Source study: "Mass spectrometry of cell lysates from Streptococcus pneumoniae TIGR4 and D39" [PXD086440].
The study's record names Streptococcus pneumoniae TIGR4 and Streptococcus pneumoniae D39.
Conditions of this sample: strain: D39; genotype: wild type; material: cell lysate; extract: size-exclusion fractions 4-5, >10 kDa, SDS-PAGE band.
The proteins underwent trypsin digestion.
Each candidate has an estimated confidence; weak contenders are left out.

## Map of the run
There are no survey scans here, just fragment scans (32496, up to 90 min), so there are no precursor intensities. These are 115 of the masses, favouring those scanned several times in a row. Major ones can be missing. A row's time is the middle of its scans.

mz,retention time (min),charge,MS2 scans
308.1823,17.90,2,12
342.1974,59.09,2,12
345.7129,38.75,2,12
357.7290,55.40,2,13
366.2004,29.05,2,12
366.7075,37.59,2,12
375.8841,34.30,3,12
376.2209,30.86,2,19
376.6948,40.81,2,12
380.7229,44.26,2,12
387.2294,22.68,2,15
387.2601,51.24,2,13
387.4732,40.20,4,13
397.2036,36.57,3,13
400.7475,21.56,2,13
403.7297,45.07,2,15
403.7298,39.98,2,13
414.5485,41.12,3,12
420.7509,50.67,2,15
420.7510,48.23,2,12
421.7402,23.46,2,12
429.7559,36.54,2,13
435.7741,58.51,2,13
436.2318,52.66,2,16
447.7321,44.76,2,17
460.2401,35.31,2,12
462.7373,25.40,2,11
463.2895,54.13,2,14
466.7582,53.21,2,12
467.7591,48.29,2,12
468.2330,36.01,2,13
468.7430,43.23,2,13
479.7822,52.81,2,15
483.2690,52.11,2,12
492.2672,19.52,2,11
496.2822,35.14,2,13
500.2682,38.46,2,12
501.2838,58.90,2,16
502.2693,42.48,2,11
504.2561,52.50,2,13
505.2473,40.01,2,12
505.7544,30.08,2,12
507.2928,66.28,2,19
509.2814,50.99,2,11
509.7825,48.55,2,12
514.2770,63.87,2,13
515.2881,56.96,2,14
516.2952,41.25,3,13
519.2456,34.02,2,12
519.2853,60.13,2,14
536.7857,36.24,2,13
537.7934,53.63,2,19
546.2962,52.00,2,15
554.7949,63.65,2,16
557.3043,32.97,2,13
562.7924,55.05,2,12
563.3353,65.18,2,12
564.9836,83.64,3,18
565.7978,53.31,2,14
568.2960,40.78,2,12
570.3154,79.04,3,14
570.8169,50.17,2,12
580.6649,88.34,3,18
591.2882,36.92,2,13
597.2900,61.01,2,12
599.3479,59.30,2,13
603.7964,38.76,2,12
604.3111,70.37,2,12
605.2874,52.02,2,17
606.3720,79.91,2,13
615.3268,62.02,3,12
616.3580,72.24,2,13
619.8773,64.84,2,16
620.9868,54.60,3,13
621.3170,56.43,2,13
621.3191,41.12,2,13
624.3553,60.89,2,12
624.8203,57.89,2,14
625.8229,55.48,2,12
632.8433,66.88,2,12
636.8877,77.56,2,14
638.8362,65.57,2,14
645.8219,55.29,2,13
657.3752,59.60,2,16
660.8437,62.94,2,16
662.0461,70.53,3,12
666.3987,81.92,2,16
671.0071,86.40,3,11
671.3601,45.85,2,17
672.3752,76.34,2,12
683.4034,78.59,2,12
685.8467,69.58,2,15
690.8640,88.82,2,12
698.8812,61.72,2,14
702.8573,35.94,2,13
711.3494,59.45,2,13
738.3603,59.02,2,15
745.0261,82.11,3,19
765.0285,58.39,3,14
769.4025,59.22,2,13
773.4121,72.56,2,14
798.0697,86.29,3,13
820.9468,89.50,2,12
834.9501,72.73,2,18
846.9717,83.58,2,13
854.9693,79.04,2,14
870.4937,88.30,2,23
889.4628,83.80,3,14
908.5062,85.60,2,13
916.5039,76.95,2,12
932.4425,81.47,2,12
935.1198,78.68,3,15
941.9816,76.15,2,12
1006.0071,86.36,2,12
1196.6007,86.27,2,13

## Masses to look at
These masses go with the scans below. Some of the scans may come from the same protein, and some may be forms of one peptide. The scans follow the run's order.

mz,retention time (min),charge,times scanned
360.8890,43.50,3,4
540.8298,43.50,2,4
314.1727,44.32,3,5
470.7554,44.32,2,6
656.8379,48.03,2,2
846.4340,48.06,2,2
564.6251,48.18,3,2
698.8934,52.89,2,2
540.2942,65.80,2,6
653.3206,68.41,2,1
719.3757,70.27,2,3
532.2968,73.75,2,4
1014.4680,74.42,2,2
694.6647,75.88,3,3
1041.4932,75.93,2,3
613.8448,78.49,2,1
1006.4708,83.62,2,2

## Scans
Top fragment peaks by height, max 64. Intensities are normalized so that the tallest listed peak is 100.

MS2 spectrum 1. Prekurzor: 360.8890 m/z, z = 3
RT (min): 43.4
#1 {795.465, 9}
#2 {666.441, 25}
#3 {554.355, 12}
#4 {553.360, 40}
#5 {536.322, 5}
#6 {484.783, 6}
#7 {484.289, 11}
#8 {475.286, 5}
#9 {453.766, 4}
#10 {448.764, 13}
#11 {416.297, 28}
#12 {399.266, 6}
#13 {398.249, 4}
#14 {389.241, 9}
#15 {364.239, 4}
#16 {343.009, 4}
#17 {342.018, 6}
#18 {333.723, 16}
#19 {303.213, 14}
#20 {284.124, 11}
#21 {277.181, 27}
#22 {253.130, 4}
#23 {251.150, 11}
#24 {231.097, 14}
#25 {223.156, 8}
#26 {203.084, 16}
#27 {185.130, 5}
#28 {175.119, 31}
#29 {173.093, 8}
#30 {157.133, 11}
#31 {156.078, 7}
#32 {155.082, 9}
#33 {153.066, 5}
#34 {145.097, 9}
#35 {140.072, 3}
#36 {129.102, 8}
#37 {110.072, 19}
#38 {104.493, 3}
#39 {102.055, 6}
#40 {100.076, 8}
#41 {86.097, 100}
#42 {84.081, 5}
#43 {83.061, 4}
Interpretation: IATELHLKR
Conf.: confident, 99%
Protein: Lysine--tRNA ligase (lysS, Q04LI2)
Marked peaks: 84.08 (imm(K-NH3)), 86.10 (imm(L/I)), 102.06 (imm(E)), 110.07 (imm(H)), 145.10 (AT-CO internal), 155.08 (AT-H2O internal), 157.13 (a2), 173.09 (AT internal), 175.12 (y1), 185.13 (b2), 223.16 (LH-CO internal), 231.10 (TE internal), 251.15 (LH internal), 277.18 (y4 2+), 303.21 (y2), 333.72 (y5 2+), 389.24 (y6-H2O 2+), 398.25 (y6 2+), 399.27 (y3-NH3), 416.30 (y3), 448.76 (y7 2+), 453.77 (b8 2+), 475.29 (y8-H2O 2+), 484.29 (y8 2+), 536.32 (y4-NH3), 553.36 (y4), 666.44 (y5)

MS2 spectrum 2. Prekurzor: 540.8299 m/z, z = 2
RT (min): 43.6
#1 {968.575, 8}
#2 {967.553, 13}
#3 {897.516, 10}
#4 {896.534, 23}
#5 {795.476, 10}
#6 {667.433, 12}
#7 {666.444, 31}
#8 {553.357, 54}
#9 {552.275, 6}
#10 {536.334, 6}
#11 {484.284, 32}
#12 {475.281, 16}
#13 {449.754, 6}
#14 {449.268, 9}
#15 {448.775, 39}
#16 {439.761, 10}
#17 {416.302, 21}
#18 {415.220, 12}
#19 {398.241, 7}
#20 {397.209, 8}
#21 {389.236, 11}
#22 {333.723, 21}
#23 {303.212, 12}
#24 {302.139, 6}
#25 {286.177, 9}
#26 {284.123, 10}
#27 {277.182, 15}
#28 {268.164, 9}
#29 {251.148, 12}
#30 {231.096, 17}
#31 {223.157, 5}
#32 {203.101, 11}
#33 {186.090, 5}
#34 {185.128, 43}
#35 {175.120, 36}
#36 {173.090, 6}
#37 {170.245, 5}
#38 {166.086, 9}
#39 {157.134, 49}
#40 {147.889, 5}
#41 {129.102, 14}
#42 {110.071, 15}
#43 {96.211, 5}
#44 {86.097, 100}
Same neutral mass as scan 1, at another charge and at about the same time. The peaks in common include scan 1's y3, y4, y4 2+, y5, y5 2+, y6 2+, y7 2+ and y8 2+.
Interpretation: IATELHLKR
Conf.: confident, 99%
Protein: Lysine--tRNA ligase (lysS, Q04LI2)
Marked peaks: 86.10 (imm(L/I)), 110.07 (imm(H)), 157.13 (a2), 175.12 (y1), 185.13 (b2), 203.10 (TE-CO internal), 223.16 (LH-CO internal), 231.10 (TE internal), 251.15 (LH internal), 268.16 (b3-H2O), 277.18 (y4 2+), 286.18 (b3), 303.21 (y2), 333.72 (y5 2+), 389.24 (y6-H2O 2+), 397.21 (b4-H2O), 398.24 (y6 2+), 415.22 (b4), 416.30 (y3), 439.76 (y7-H2O 2+), 448.78 (y7 2+), 475.28 (y8-H2O 2+), 484.28 (y8 2+), 536.33 (y4-NH3), 553.36 (y4), 666.44 (y5), 795.48 (y6), 896.53 (y7), 967.55 (y8)

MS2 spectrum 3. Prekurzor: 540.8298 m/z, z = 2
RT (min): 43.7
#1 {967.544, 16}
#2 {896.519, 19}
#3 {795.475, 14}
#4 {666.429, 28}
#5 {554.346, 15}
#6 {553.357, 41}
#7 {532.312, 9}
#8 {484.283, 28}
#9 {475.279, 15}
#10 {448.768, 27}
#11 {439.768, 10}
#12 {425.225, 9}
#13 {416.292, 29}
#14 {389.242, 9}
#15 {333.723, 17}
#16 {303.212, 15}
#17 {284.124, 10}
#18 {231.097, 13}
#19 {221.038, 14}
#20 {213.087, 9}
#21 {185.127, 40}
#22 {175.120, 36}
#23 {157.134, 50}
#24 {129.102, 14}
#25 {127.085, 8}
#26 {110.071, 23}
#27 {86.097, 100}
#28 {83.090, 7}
The same neutral mass as scan 1, in a different charge state and at about the same time. Recurring here: that scan's y1, y2, y3, y4, y5, y5 2+, y7 2+ and y8 2+.
Interpretation: IATELHLKR
Conf.: confident, 99%
Protein: Lysine--tRNA ligase (lysS, Q04LI2)
Marked peaks: 86.10 (imm(L/I)), 110.07 (imm(H)), 157.13 (a2), 175.12 (y1), 185.13 (b2), 213.09 (TE-H2O internal), 231.10 (TE internal), 303.21 (y2), 333.72 (y5 2+), 389.24 (y6-H2O 2+), 416.29 (y3), 439.77 (y7-H2O 2+), 448.77 (y7 2+), 475.28 (y8-H2O 2+), 484.28 (y8 2+), 532.31 (p-NH3 2+), 553.36 (y4), 666.43 (y5), 795.48 (y6), 896.52 (y7), 967.54 (y8)

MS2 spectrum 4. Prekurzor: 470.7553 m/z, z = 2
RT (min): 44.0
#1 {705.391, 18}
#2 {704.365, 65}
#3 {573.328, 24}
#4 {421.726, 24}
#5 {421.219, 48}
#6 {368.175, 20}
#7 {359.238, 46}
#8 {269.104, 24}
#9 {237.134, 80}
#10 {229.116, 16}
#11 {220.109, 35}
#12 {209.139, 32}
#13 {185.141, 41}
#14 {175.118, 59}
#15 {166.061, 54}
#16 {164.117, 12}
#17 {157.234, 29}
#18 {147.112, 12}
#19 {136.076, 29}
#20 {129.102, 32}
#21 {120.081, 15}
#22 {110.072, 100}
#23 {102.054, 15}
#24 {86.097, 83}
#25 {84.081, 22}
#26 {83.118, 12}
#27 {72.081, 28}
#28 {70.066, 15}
Interpretation: VHMVDAIR
Conf.: confident, 99%
Protein: Lysine--tRNA ligase (lysS, Q04LI2)
Marked peaks: 72.08 (imm(V)), 86.10 (imm(L/I)), 110.07 (imm(H)), 175.12 (y1), 209.14 (a2), 237.13 (b2), 269.10 (HM internal), 359.24 (y3), 368.18 (b3), 421.22 (y7 2+), 573.33 (y5), 704.37 (y6)

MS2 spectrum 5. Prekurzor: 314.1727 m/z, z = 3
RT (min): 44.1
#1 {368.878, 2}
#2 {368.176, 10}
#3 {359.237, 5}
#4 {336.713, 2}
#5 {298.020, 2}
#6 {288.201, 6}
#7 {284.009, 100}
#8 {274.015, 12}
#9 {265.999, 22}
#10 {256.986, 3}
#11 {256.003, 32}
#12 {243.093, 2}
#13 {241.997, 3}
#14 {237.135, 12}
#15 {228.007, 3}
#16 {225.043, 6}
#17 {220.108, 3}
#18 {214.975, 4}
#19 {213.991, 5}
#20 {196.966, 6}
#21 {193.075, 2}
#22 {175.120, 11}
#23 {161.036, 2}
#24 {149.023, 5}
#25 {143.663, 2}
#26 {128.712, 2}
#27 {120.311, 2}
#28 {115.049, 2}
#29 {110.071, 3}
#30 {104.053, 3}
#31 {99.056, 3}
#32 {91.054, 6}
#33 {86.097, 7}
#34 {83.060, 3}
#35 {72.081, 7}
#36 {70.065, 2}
Same neutral mass as scan 4, at another charge and at about the same time. Shared peaks include that scan's b2, b3, y1 and y3.
Interpretation: VHMVDAIR
Conf.: confident, 98%
Protein: Lysine--tRNA ligase (lysS, Q04LI2)
Marked peaks: 72.08 (imm(V)), 86.10 (imm(L/I)), 104.05 (imm(M)), 110.07 (imm(H)), 175.12 (y1), 237.14 (b2), 288.20 (y2), 359.24 (y3), 368.18 (b3)

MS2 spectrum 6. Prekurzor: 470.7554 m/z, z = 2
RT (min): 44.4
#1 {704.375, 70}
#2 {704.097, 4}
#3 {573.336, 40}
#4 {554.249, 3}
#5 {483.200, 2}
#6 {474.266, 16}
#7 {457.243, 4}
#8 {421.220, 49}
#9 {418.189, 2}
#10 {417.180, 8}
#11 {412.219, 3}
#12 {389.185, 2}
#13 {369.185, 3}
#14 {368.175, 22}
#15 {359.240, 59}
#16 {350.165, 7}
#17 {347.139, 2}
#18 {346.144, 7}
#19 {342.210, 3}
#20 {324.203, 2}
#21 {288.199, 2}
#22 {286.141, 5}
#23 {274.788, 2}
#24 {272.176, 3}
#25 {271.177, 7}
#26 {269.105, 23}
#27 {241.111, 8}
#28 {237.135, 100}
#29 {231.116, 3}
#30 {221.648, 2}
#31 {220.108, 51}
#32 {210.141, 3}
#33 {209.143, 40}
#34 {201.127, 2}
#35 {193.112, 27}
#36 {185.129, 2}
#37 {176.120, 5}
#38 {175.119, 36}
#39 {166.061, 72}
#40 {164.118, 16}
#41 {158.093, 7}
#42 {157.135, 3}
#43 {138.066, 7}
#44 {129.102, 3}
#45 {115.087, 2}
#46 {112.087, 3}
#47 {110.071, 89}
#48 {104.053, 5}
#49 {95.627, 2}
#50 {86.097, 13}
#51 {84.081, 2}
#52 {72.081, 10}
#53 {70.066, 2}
Same neutral mass as scan 5, at another charge and at about the same time. Shared peaks include that scan's b2, b3, y1 and y3.
Interpretation: VHMVDAIR
Conf.: confident, 99%
Protein: Lysine--tRNA ligase (lysS, Q04LI2)
Marked peaks: 72.08 (imm(V)), 86.10 (imm(L/I)), 104.05 (imm(M)), 110.07 (imm(H)), 112.09 (imm(R-NH3)), 157.14 (AI-CO internal), 158.09 (y1-NH3), 175.12 (y1), 185.13 (AI internal), 209.14 (a2), 231.12 (MV internal), 237.14 (b2), 241.11 (HM-CO internal), 269.11 (HM internal), 271.18 (y2-NH3), 286.14 (VDA internal), 342.21 (y3-NH3), 346.14 (MVD internal), 350.17 (b3-H2O), 359.24 (y3), 368.18 (b3), 412.22 (y7-H2O 2+), 417.18 (MVDA internal), 421.22 (y7 2+), 457.24 (y4-NH3), 474.27 (y4), 483.20 (HMVD internal), 573.34 (y5), 704.38 (y6)

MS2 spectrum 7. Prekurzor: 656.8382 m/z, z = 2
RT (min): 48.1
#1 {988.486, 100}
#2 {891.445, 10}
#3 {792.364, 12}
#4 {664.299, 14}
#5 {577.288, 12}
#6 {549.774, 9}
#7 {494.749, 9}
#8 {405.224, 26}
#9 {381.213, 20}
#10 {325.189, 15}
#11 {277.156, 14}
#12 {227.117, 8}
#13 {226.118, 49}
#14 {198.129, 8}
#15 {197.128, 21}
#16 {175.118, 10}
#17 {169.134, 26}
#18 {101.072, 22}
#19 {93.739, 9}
Interpretation: VPQPVQSGDMVR
Conf.: fairly confident, 95%
Protein: Peptidase, U32 family protein (SPD_1258, A0A0H2ZP62)
Marked peaks: 101.07 (imm(Q)), 169.13 (a2), 175.12 (y1), 197.13 (b2), 226.12 (PQ internal), 325.19 (b3), 405.22 (y3), 494.75 (y9 2+), 549.77 (y10-H2O 2+), 664.30 (y6), 792.36 (y7), 891.45 (y8), 988.49 (y9)

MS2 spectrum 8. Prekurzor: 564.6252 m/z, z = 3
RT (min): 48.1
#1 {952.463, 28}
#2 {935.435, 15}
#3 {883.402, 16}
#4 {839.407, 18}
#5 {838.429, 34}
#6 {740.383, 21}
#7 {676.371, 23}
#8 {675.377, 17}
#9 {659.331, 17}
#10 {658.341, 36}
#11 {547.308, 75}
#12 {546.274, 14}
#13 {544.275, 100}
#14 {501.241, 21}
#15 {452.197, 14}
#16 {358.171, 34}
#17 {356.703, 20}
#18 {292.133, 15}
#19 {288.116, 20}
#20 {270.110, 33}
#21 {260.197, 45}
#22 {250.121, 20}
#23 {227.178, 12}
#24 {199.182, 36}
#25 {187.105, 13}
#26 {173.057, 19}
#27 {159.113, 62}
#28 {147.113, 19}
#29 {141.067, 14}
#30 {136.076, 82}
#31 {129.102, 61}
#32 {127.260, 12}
Interpretation: SVKGDGPVNYQGTEIK
Conf.: confident, 99%
Protein: Lysine--tRNA ligase (lysS, Q04LI2)
Marked peaks: 129.10 (y1-H2O), 136.08 (imm(Y)), 147.11 (y1), 159.11 (a2), 173.06 (GD internal), 187.11 (b2), 260.20 (y2), 270.11 (DGP internal), 288.12 (GTE internal), 358.17 (KGDG internal), 544.28 (b6), 547.31 (y5), 658.34 (y6-NH3), 675.38 (y6), 740.38 (b8), 838.43 (y7), 935.44 (y8-NH3), 952.46 (y8)

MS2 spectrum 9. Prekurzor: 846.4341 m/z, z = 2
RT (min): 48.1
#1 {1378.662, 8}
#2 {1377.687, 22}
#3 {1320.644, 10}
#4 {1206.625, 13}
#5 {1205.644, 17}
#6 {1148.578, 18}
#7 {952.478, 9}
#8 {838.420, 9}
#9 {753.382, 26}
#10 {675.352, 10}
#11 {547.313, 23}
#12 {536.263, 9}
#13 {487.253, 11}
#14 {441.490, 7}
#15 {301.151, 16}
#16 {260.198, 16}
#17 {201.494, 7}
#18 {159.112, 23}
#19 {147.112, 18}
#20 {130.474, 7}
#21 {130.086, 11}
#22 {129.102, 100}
Same neutral mass as scan 8, at another charge and at about the same time. The peaks in common include scan 8's y1, y2, y5, y7 and y8.
Interpretation: SVKGDGPVNYQGTEIK
Conf.: confident, 99%
Protein: Lysine--tRNA ligase (lysS, Q04LI2)
Marked peaks: 129.10 (y1-H2O), 130.09 (y1-NH3), 147.11 (y1), 159.11 (a2), 260.20 (y2), 301.15 (KGD internal), 487.25 (b5), 547.31 (y5), 753.38 (y14 2+), 838.42 (y7), 952.48 (y8), 1148.58 (y10), 1320.64 (y12), 1377.69 (y13)

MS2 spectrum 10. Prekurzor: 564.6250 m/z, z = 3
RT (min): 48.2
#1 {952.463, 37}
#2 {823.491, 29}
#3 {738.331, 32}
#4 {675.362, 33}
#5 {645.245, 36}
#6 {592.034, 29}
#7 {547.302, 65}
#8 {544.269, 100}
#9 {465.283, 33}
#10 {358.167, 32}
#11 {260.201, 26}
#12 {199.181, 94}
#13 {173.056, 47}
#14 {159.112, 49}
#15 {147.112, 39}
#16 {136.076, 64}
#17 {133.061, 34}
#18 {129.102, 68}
Same neutral mass as scan 9, in a different charge state and at about the same time. The peaks in common include scan 9's y1, y2, y5 and y8.
Interpretation: SVKGDGPVNYQGTEIK
Conf.: fairly confident, 90%
Protein: Lysine--tRNA ligase (lysS, Q04LI2)
Marked peaks: 129.10 (y1-H2O), 136.08 (imm(Y)), 147.11 (y1), 159.11 (a2), 173.06 (GD internal), 260.20 (y2), 358.17 (KGDG internal), 544.27 (b6), 547.30 (y5), 675.36 (y6), 952.46 (y8)

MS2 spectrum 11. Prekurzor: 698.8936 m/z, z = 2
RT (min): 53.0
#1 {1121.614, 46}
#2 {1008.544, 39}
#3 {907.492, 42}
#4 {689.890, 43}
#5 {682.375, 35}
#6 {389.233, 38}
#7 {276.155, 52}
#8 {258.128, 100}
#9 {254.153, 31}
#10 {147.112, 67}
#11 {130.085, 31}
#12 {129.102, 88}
Interpretation: RPEVLSPAGTLEK
Conf.: fairly confident, 90%
Protein: Peptidase, U32 family protein (SPD_1258, A0A0H2ZP62)
Marked peaks: 129.10 (y1-H2O), 130.09 (y1-NH3), 147.11 (y1), 276.16 (y2), 389.23 (y3), 682.38 (b6), 689.89 (p-H2O 2+), 907.49 (b9), 1008.54 (b10), 1121.61 (b11)

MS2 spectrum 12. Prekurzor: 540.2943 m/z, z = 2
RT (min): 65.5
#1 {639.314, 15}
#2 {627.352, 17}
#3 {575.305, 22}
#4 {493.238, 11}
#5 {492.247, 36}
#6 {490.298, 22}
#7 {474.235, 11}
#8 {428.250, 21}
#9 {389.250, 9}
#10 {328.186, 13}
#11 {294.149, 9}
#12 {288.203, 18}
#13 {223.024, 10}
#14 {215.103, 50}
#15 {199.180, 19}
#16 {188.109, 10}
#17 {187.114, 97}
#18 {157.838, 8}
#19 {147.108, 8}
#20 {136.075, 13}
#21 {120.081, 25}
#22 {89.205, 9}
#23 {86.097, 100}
Interpretation: DVLLFPTM[Oxidation]K
Conf.: confident, 99%
Protein: Lysine--tRNA ligase (lysS, Q04LI2)
Marked peaks: 86.10 (imm(L/I)), 120.08 (imm(F)), 215.10 (b2), 294.15 (y2), 328.19 (b3), 428.25 (y4-CH4SO), 474.24 (y4-H2O), 492.25 (y4), 639.31 (y5)

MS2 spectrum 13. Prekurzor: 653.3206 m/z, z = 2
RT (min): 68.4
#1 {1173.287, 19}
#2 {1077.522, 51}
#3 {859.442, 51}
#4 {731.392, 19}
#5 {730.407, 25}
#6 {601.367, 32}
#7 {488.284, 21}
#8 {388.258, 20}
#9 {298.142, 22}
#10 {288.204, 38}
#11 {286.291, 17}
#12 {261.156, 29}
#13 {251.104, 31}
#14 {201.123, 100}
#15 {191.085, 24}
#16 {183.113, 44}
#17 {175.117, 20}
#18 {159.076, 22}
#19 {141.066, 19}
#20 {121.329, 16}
Interpretation: EVSMEELAEIR
Conf.: confident, 99%
Protein: Peptidase, U32 family protein (SPD_1258, A0A0H2ZP62)
Marked peaks: 175.12 (y1), 201.12 (a2), 288.20 (y2), 298.14 (b3-H2O), 488.28 (y4), 601.37 (y5), 730.41 (y6), 859.44 (y7), 1077.52 (y9)

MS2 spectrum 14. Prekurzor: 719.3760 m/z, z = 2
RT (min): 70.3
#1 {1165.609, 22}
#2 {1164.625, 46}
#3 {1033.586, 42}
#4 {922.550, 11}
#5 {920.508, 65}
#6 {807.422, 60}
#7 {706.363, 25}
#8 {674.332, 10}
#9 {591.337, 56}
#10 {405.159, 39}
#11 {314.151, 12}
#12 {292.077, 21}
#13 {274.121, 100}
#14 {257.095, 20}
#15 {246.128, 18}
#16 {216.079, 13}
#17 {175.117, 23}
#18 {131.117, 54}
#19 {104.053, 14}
Interpretation: LC[Carbamidomethyl]MLLTDTTTIR
Conf.: confident, 99%
Protein: Lysine--tRNA ligase (lysS, Q04LI2)
Marked peaks: 104.05 (imm(M)), 175.12 (y1), 246.13 (a2), 274.12 (b2), 292.08 (C[Carbamidomethyl]M internal), 405.16 (b3), 591.34 (y5), 706.36 (y6), 807.42 (y7), 920.51 (y8), 1033.59 (y9), 1164.63 (y10)

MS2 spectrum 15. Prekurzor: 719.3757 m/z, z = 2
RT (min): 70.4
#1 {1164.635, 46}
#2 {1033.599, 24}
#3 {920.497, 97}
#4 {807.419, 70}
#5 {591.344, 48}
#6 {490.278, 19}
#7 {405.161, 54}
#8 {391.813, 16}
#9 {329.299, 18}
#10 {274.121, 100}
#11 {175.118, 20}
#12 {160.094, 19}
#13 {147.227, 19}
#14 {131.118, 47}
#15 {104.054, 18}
Same precursor as scan 14 and at about the same time. Recurring here: scan 14's b2, b3, y1, y5, y7, y8, y9 and y10.
Interpretation: LC[Carbamidomethyl]MLLTDTTTIR
Conf.: confident, 99%
Protein: Lysine--tRNA ligase (lysS, Q04LI2)
Marked peaks: 104.05 (imm(M)), 175.12 (y1), 274.12 (b2), 405.16 (b3), 591.34 (y5), 807.42 (y7), 920.50 (y8), 1033.60 (y9), 1164.64 (y10)

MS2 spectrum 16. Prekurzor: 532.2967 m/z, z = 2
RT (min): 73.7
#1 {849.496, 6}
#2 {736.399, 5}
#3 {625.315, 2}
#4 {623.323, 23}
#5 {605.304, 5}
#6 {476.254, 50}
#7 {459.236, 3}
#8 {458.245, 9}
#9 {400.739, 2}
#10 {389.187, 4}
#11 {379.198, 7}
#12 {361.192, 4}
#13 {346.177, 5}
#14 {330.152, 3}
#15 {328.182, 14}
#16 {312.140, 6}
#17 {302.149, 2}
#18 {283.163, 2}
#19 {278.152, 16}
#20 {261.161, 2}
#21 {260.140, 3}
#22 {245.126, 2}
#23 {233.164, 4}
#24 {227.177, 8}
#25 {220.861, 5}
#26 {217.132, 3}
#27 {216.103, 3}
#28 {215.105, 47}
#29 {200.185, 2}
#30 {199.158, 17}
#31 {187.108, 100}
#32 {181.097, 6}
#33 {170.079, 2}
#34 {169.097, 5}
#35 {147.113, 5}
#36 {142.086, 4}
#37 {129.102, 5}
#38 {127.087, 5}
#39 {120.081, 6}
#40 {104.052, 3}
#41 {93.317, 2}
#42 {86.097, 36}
Relative to scan 12, this peptide measures about 16.00 Da lighter. Recurring here: that scan's b2 and b3. Shifted by that mass: that scan's y2 to 278.15, y4 to 476.25, y5 to 623.32.
Interpretation: DVLLFPTMK
Conf.: confident, 99%
Protein: Lysine--tRNA ligase (lysS, Q04LI2)
Marked peaks: 86.10 (imm(L/I)), 104.05 (imm(M)), 120.08 (imm(F)), 129.10 (y1-H2O), 147.11 (y1), 187.11 (a2), 215.11 (b2), 227.18 (LL internal), 233.16 (LF-CO internal), 261.16 (LF internal), 278.15 (y2), 328.18 (b3), 346.18 (FPT internal), 361.19 (y3-H2O), 379.20 (y3), 458.25 (y4-H2O), 459.24 (y4-NH3), 476.25 (y4), 605.30 (y5-H2O), 623.32 (y5), 736.40 (y6), 849.50 (y7)

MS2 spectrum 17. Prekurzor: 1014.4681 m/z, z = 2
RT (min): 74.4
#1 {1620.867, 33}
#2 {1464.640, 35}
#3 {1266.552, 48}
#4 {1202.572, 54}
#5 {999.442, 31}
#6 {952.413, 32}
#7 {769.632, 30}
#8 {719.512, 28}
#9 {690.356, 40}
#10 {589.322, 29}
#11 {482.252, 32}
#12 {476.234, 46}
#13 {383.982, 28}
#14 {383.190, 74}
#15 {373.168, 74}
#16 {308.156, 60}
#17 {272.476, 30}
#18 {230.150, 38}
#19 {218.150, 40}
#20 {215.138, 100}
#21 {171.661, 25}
Interpretation: EITGVDFWQDM[Oxidation]TLEEAK
Conf.: fairly confident, 90%
Protein: Lysine--tRNA ligase (lysS, Q04LI2)
Marked peaks: 215.14 (a2), 218.15 (y2), 373.17 (TGVD internal), 383.19 (b4-H2O), 476.23 (y4), 482.25 (b5-H2O), 589.32 (y5), 690.36 (y6), 952.41 (y8), 1266.55 (y10)

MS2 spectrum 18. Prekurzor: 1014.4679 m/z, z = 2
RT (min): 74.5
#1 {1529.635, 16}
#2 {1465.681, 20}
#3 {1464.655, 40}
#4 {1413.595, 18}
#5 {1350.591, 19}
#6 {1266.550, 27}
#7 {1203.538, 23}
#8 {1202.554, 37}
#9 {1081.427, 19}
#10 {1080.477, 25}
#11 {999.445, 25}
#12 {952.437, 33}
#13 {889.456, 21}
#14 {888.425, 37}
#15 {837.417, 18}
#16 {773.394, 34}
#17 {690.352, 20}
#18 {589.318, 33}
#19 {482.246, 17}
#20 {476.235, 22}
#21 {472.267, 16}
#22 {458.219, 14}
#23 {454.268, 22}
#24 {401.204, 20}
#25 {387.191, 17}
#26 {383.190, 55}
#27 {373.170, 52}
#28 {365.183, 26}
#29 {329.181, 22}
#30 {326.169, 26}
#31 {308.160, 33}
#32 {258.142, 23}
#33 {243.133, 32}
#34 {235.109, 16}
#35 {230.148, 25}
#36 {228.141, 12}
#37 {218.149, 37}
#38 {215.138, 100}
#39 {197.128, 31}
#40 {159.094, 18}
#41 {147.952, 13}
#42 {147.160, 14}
The same precursor as scan 17 and at about the same time. The peaks in common include that scan's y2, y4, y5 and y10.
Interpretation: EITGVDFWQDM[Oxidation]TLEEAK
Conf.: confident, 99%
Protein: Lysine--tRNA ligase (lysS, Q04LI2)
Marked peaks: 159.09 (imm(W)), 215.14 (a2), 218.15 (y2), 243.13 (b2), 258.14 (TGV internal), 326.17 (b3-H2O), 329.18 (y3-H2O), 373.17 (TGVD internal), 383.19 (b4-H2O), 401.20 (b4), 458.22 (y4-H2O), 476.24 (y4), 589.32 (y5), 837.42 (y7), 888.43 (y8-CH4SO), 952.44 (y8), 1080.48 (y9), 1266.55 (y10), 1464.66 (y12-CH4SO)

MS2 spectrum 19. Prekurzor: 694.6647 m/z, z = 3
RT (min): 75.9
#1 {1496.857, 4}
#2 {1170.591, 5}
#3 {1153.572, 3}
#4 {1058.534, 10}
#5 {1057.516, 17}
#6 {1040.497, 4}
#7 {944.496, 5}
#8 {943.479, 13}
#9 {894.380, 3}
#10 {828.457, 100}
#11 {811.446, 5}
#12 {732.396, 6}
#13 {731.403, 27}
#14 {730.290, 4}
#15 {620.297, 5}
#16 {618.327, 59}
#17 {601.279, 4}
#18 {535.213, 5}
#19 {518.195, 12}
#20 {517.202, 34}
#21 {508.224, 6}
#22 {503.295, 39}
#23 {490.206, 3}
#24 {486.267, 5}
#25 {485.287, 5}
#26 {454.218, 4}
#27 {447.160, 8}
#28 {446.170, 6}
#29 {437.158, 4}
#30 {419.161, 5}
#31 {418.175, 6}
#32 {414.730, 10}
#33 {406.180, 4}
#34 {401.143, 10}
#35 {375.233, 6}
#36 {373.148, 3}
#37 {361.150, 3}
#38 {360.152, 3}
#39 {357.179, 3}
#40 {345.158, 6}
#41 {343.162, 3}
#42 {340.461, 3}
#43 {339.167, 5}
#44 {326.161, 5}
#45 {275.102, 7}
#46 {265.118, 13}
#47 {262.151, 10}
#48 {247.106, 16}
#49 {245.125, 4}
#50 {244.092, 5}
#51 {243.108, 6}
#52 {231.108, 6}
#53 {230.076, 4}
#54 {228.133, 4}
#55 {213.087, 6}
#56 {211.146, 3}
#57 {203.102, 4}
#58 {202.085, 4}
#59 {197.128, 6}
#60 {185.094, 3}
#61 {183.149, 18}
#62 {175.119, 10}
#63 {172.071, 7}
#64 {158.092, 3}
Interpretation: EYGNAFTELNDPIDQLSR
Conf.: confident, 99%
Protein: Lysine--tRNA ligase (lysS, Q04LI2)
Marked peaks: 158.09 (y1-NH3), 172.07 (GN internal), 175.12 (y1), 213.09 (DP internal), 228.13 (LN internal), 230.08 (ND internal), 243.11 (GNA internal), 244.09 (DQ internal), 245.13 (y2-NH3), 262.15 (y2), 265.12 (a2), 275.10 (b2-H2O), 339.17 (ELN-H2O internal), 343.16 (LND internal), 357.18 (ELN internal), 375.23 (y3), 414.73 (y7 2+), 446.17 (b4-H2O), 485.29 (y4-H2O), 486.27 (y4-NH3), 503.30 (y4), 517.20 (b5-H2O), 518.20 (b5-NH3), 535.21 (b5), 618.33 (y5), 731.40 (y6), 828.46 (y7), 943.48 (y8), 1040.50 (y9-NH3), 1057.52 (y9), 1153.57 (y10-NH3), 1170.59 (y10)

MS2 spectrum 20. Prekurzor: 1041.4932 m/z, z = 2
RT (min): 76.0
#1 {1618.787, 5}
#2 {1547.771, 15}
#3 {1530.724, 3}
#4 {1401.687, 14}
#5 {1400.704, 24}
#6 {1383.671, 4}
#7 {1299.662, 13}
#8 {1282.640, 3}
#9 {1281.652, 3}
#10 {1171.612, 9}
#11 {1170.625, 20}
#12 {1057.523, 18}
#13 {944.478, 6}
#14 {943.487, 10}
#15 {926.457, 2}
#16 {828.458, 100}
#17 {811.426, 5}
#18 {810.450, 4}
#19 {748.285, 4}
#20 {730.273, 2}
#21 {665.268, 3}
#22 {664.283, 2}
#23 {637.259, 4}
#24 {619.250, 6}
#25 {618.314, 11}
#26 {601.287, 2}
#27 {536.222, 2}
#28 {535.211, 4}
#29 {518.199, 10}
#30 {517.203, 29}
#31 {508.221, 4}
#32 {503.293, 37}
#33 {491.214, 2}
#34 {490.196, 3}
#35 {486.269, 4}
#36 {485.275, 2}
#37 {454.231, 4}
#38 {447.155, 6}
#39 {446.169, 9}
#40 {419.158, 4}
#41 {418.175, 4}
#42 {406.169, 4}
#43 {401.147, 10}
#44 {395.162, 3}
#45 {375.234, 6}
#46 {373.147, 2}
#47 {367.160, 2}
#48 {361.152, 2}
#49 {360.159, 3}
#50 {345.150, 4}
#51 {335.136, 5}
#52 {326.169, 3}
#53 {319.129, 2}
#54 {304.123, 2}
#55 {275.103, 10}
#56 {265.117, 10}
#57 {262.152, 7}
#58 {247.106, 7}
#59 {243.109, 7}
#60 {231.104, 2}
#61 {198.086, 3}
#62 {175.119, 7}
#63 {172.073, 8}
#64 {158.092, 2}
The same neutral mass as scan 19, at another charge and at about the same time. The peaks in common include scan 19's y1, y2, y3, y4, y5, y7, y8 and y9.
Interpretation: EYGNAFTELNDPIDQLSR
Conf.: confident, 99%
Protein: Lysine--tRNA ligase (lysS, Q04LI2)
Marked peaks: 158.09 (y1-NH3), 172.07 (GN internal), 175.12 (y1), 243.11 (GNA internal), 262.15 (y2), 265.12 (a2), 275.10 (b2-H2O), 326.17 (DPI internal), 335.14 (YGN internal), 375.23 (y3), 406.17 (YGNA internal), 446.17 (b4-H2O), 447.16 (b4-NH3), 454.23 (PIDQ internal), 485.28 (y4-H2O), 486.27 (y4-NH3), 503.29 (y4), 517.20 (b5-H2O), 535.21 (b5), 601.29 (y5-NH3), 618.31 (y5), 664.28 (b6-H2O), 665.27 (b6-NH3), 810.45 (y7-H2O), 811.43 (y7-NH3), 828.46 (y7), 926.46 (y8-NH3), 943.49 (y8), 1057.52 (y9), 1170.63 (y10), 1281.65 (y11-H2O), 1282.64 (y11-NH3), 1299.66 (y11), 1383.67 (y12-NH3), 1400.70 (y12), 1530.72 (y13-NH3), 1547.77 (y13), 1618.79 (y14)

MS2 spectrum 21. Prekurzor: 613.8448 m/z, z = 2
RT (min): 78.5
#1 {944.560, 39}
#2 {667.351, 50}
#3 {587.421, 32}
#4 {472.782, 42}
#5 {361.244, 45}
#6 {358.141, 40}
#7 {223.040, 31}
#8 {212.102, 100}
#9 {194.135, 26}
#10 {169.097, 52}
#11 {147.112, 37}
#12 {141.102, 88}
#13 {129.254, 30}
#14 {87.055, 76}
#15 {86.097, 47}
Interpretation: APNPMELLTIK
Conf.: confident, 99%
Protein: Peptidase, U32 family protein (SPD_1258, A0A0H2ZP62)
Marked peaks: 86.10 (imm(L/I)), 87.06 (imm(N)), 141.10 (a2), 147.11 (y1), 169.10 (b2), 212.10 (PN internal), 358.14 (PME internal), 361.24 (y3), 472.78 (y8 2+), 587.42 (y5), 944.56 (y8)

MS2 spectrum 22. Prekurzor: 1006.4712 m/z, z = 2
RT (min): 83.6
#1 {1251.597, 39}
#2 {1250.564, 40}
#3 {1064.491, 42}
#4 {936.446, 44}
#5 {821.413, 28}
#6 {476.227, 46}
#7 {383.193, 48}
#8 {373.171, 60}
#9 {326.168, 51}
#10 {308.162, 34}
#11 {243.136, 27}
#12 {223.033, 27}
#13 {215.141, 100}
Relative to scan 18, this peptide measures about 15.99 Da lighter. Recurring here: scan 18's b2 and y4. Shifted by that mass: scan 18's y7 to 821.41, y8 to 936.45, y9 to 1064.49, y10 to 1250.56.
Interpretation: EITGVDFWQDMTLEEAK
Conf.: fairly confident, 90%
Protein: Lysine--tRNA ligase (lysS, Q04LI2)
Marked peaks: 215.14 (a2), 243.14 (b2), 326.17 (b3-H2O), 373.17 (TGVD internal), 383.19 (b4-H2O), 476.23 (y4), 821.41 (y7), 936.45 (y8), 1064.49 (y9), 1250.56 (y10)

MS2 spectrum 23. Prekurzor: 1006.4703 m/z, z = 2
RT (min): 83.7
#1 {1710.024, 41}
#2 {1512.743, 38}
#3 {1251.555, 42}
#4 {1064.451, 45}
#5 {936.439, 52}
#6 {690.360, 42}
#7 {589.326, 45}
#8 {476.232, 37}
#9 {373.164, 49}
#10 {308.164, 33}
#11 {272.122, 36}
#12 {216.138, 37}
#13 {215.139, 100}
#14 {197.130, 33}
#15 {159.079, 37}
Against scan 18, this peptide measures about 16.00 Da lighter. Recurring here: scan 18's y4 and y5. Shifted by that mass: scan 18's y8 to 936.44.
Interpretation: EITGVDFWQDMTLEEAK
Conf.: fairly confident, 90%
Protein: Lysine--tRNA ligase (lysS, Q04LI2)
Marked peaks: 215.14 (a2), 272.12 (GVD internal), 476.23 (y4), 589.33 (y5), 690.36 (y6), 936.44 (y8)

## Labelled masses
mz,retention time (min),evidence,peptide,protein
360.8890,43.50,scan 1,IATELHLKR,lysS
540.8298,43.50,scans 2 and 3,IATELHLKR,lysS
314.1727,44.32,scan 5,VHMVDAIR,lysS
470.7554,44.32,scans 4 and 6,VHMVDAIR,lysS
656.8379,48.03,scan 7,VPQPVQSGDMVR,"Peptidase, U32 family protein (A0A0H2ZP62)"
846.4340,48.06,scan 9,SVKGDGPVNYQGTEIK,lysS
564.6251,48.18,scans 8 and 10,SVKGDGPVNYQGTEIK,lysS
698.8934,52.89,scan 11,RPEVLSPAGTLEK,"Peptidase, U32 family protein (A0A0H2ZP62)"
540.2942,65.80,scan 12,DVLLFPTM[Oxidation]K,lysS
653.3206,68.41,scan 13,EVSMEELAEIR,"Peptidase, U32 family protein (A0A0H2ZP62)"
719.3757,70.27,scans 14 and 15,LC[Carbamidomethyl]MLLTDTTTIR,lysS
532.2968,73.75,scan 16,DVLLFPTMK,lysS
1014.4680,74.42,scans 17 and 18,EITGVDFWQDM[Oxidation]TLEEAK,lysS
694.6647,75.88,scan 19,EYGNAFTELNDPIDQLSR,lysS
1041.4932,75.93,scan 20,EYGNAFTELNDPIDQLSR,lysS
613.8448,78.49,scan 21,APNPMELLTIK,"Peptidase, U32 family protein (A0A0H2ZP62)"
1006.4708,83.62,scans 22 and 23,EITGVDFWQDMTLEEAK,lysS

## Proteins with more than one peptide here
- Scans 1, 2, 3, 4, 5, 6, 8, 9, 10, 12, 14, 15, 16, 17, 18, 19, 20, 22 and 23: 7 peptides of Lysine--tRNA ligase (lysS, Q04LI2). These scans cover residues 232-240, 298-313, 321-345, 416-433 and 476-496 of its 496 residues.
- Scans 7, 11, 13 and 21: 4 peptides of Peptidase, U32 family protein (SPD_1258, A0A0H2ZP62). These scans cover residues 7-19, 147-157 and 385-407 of its 428 residues.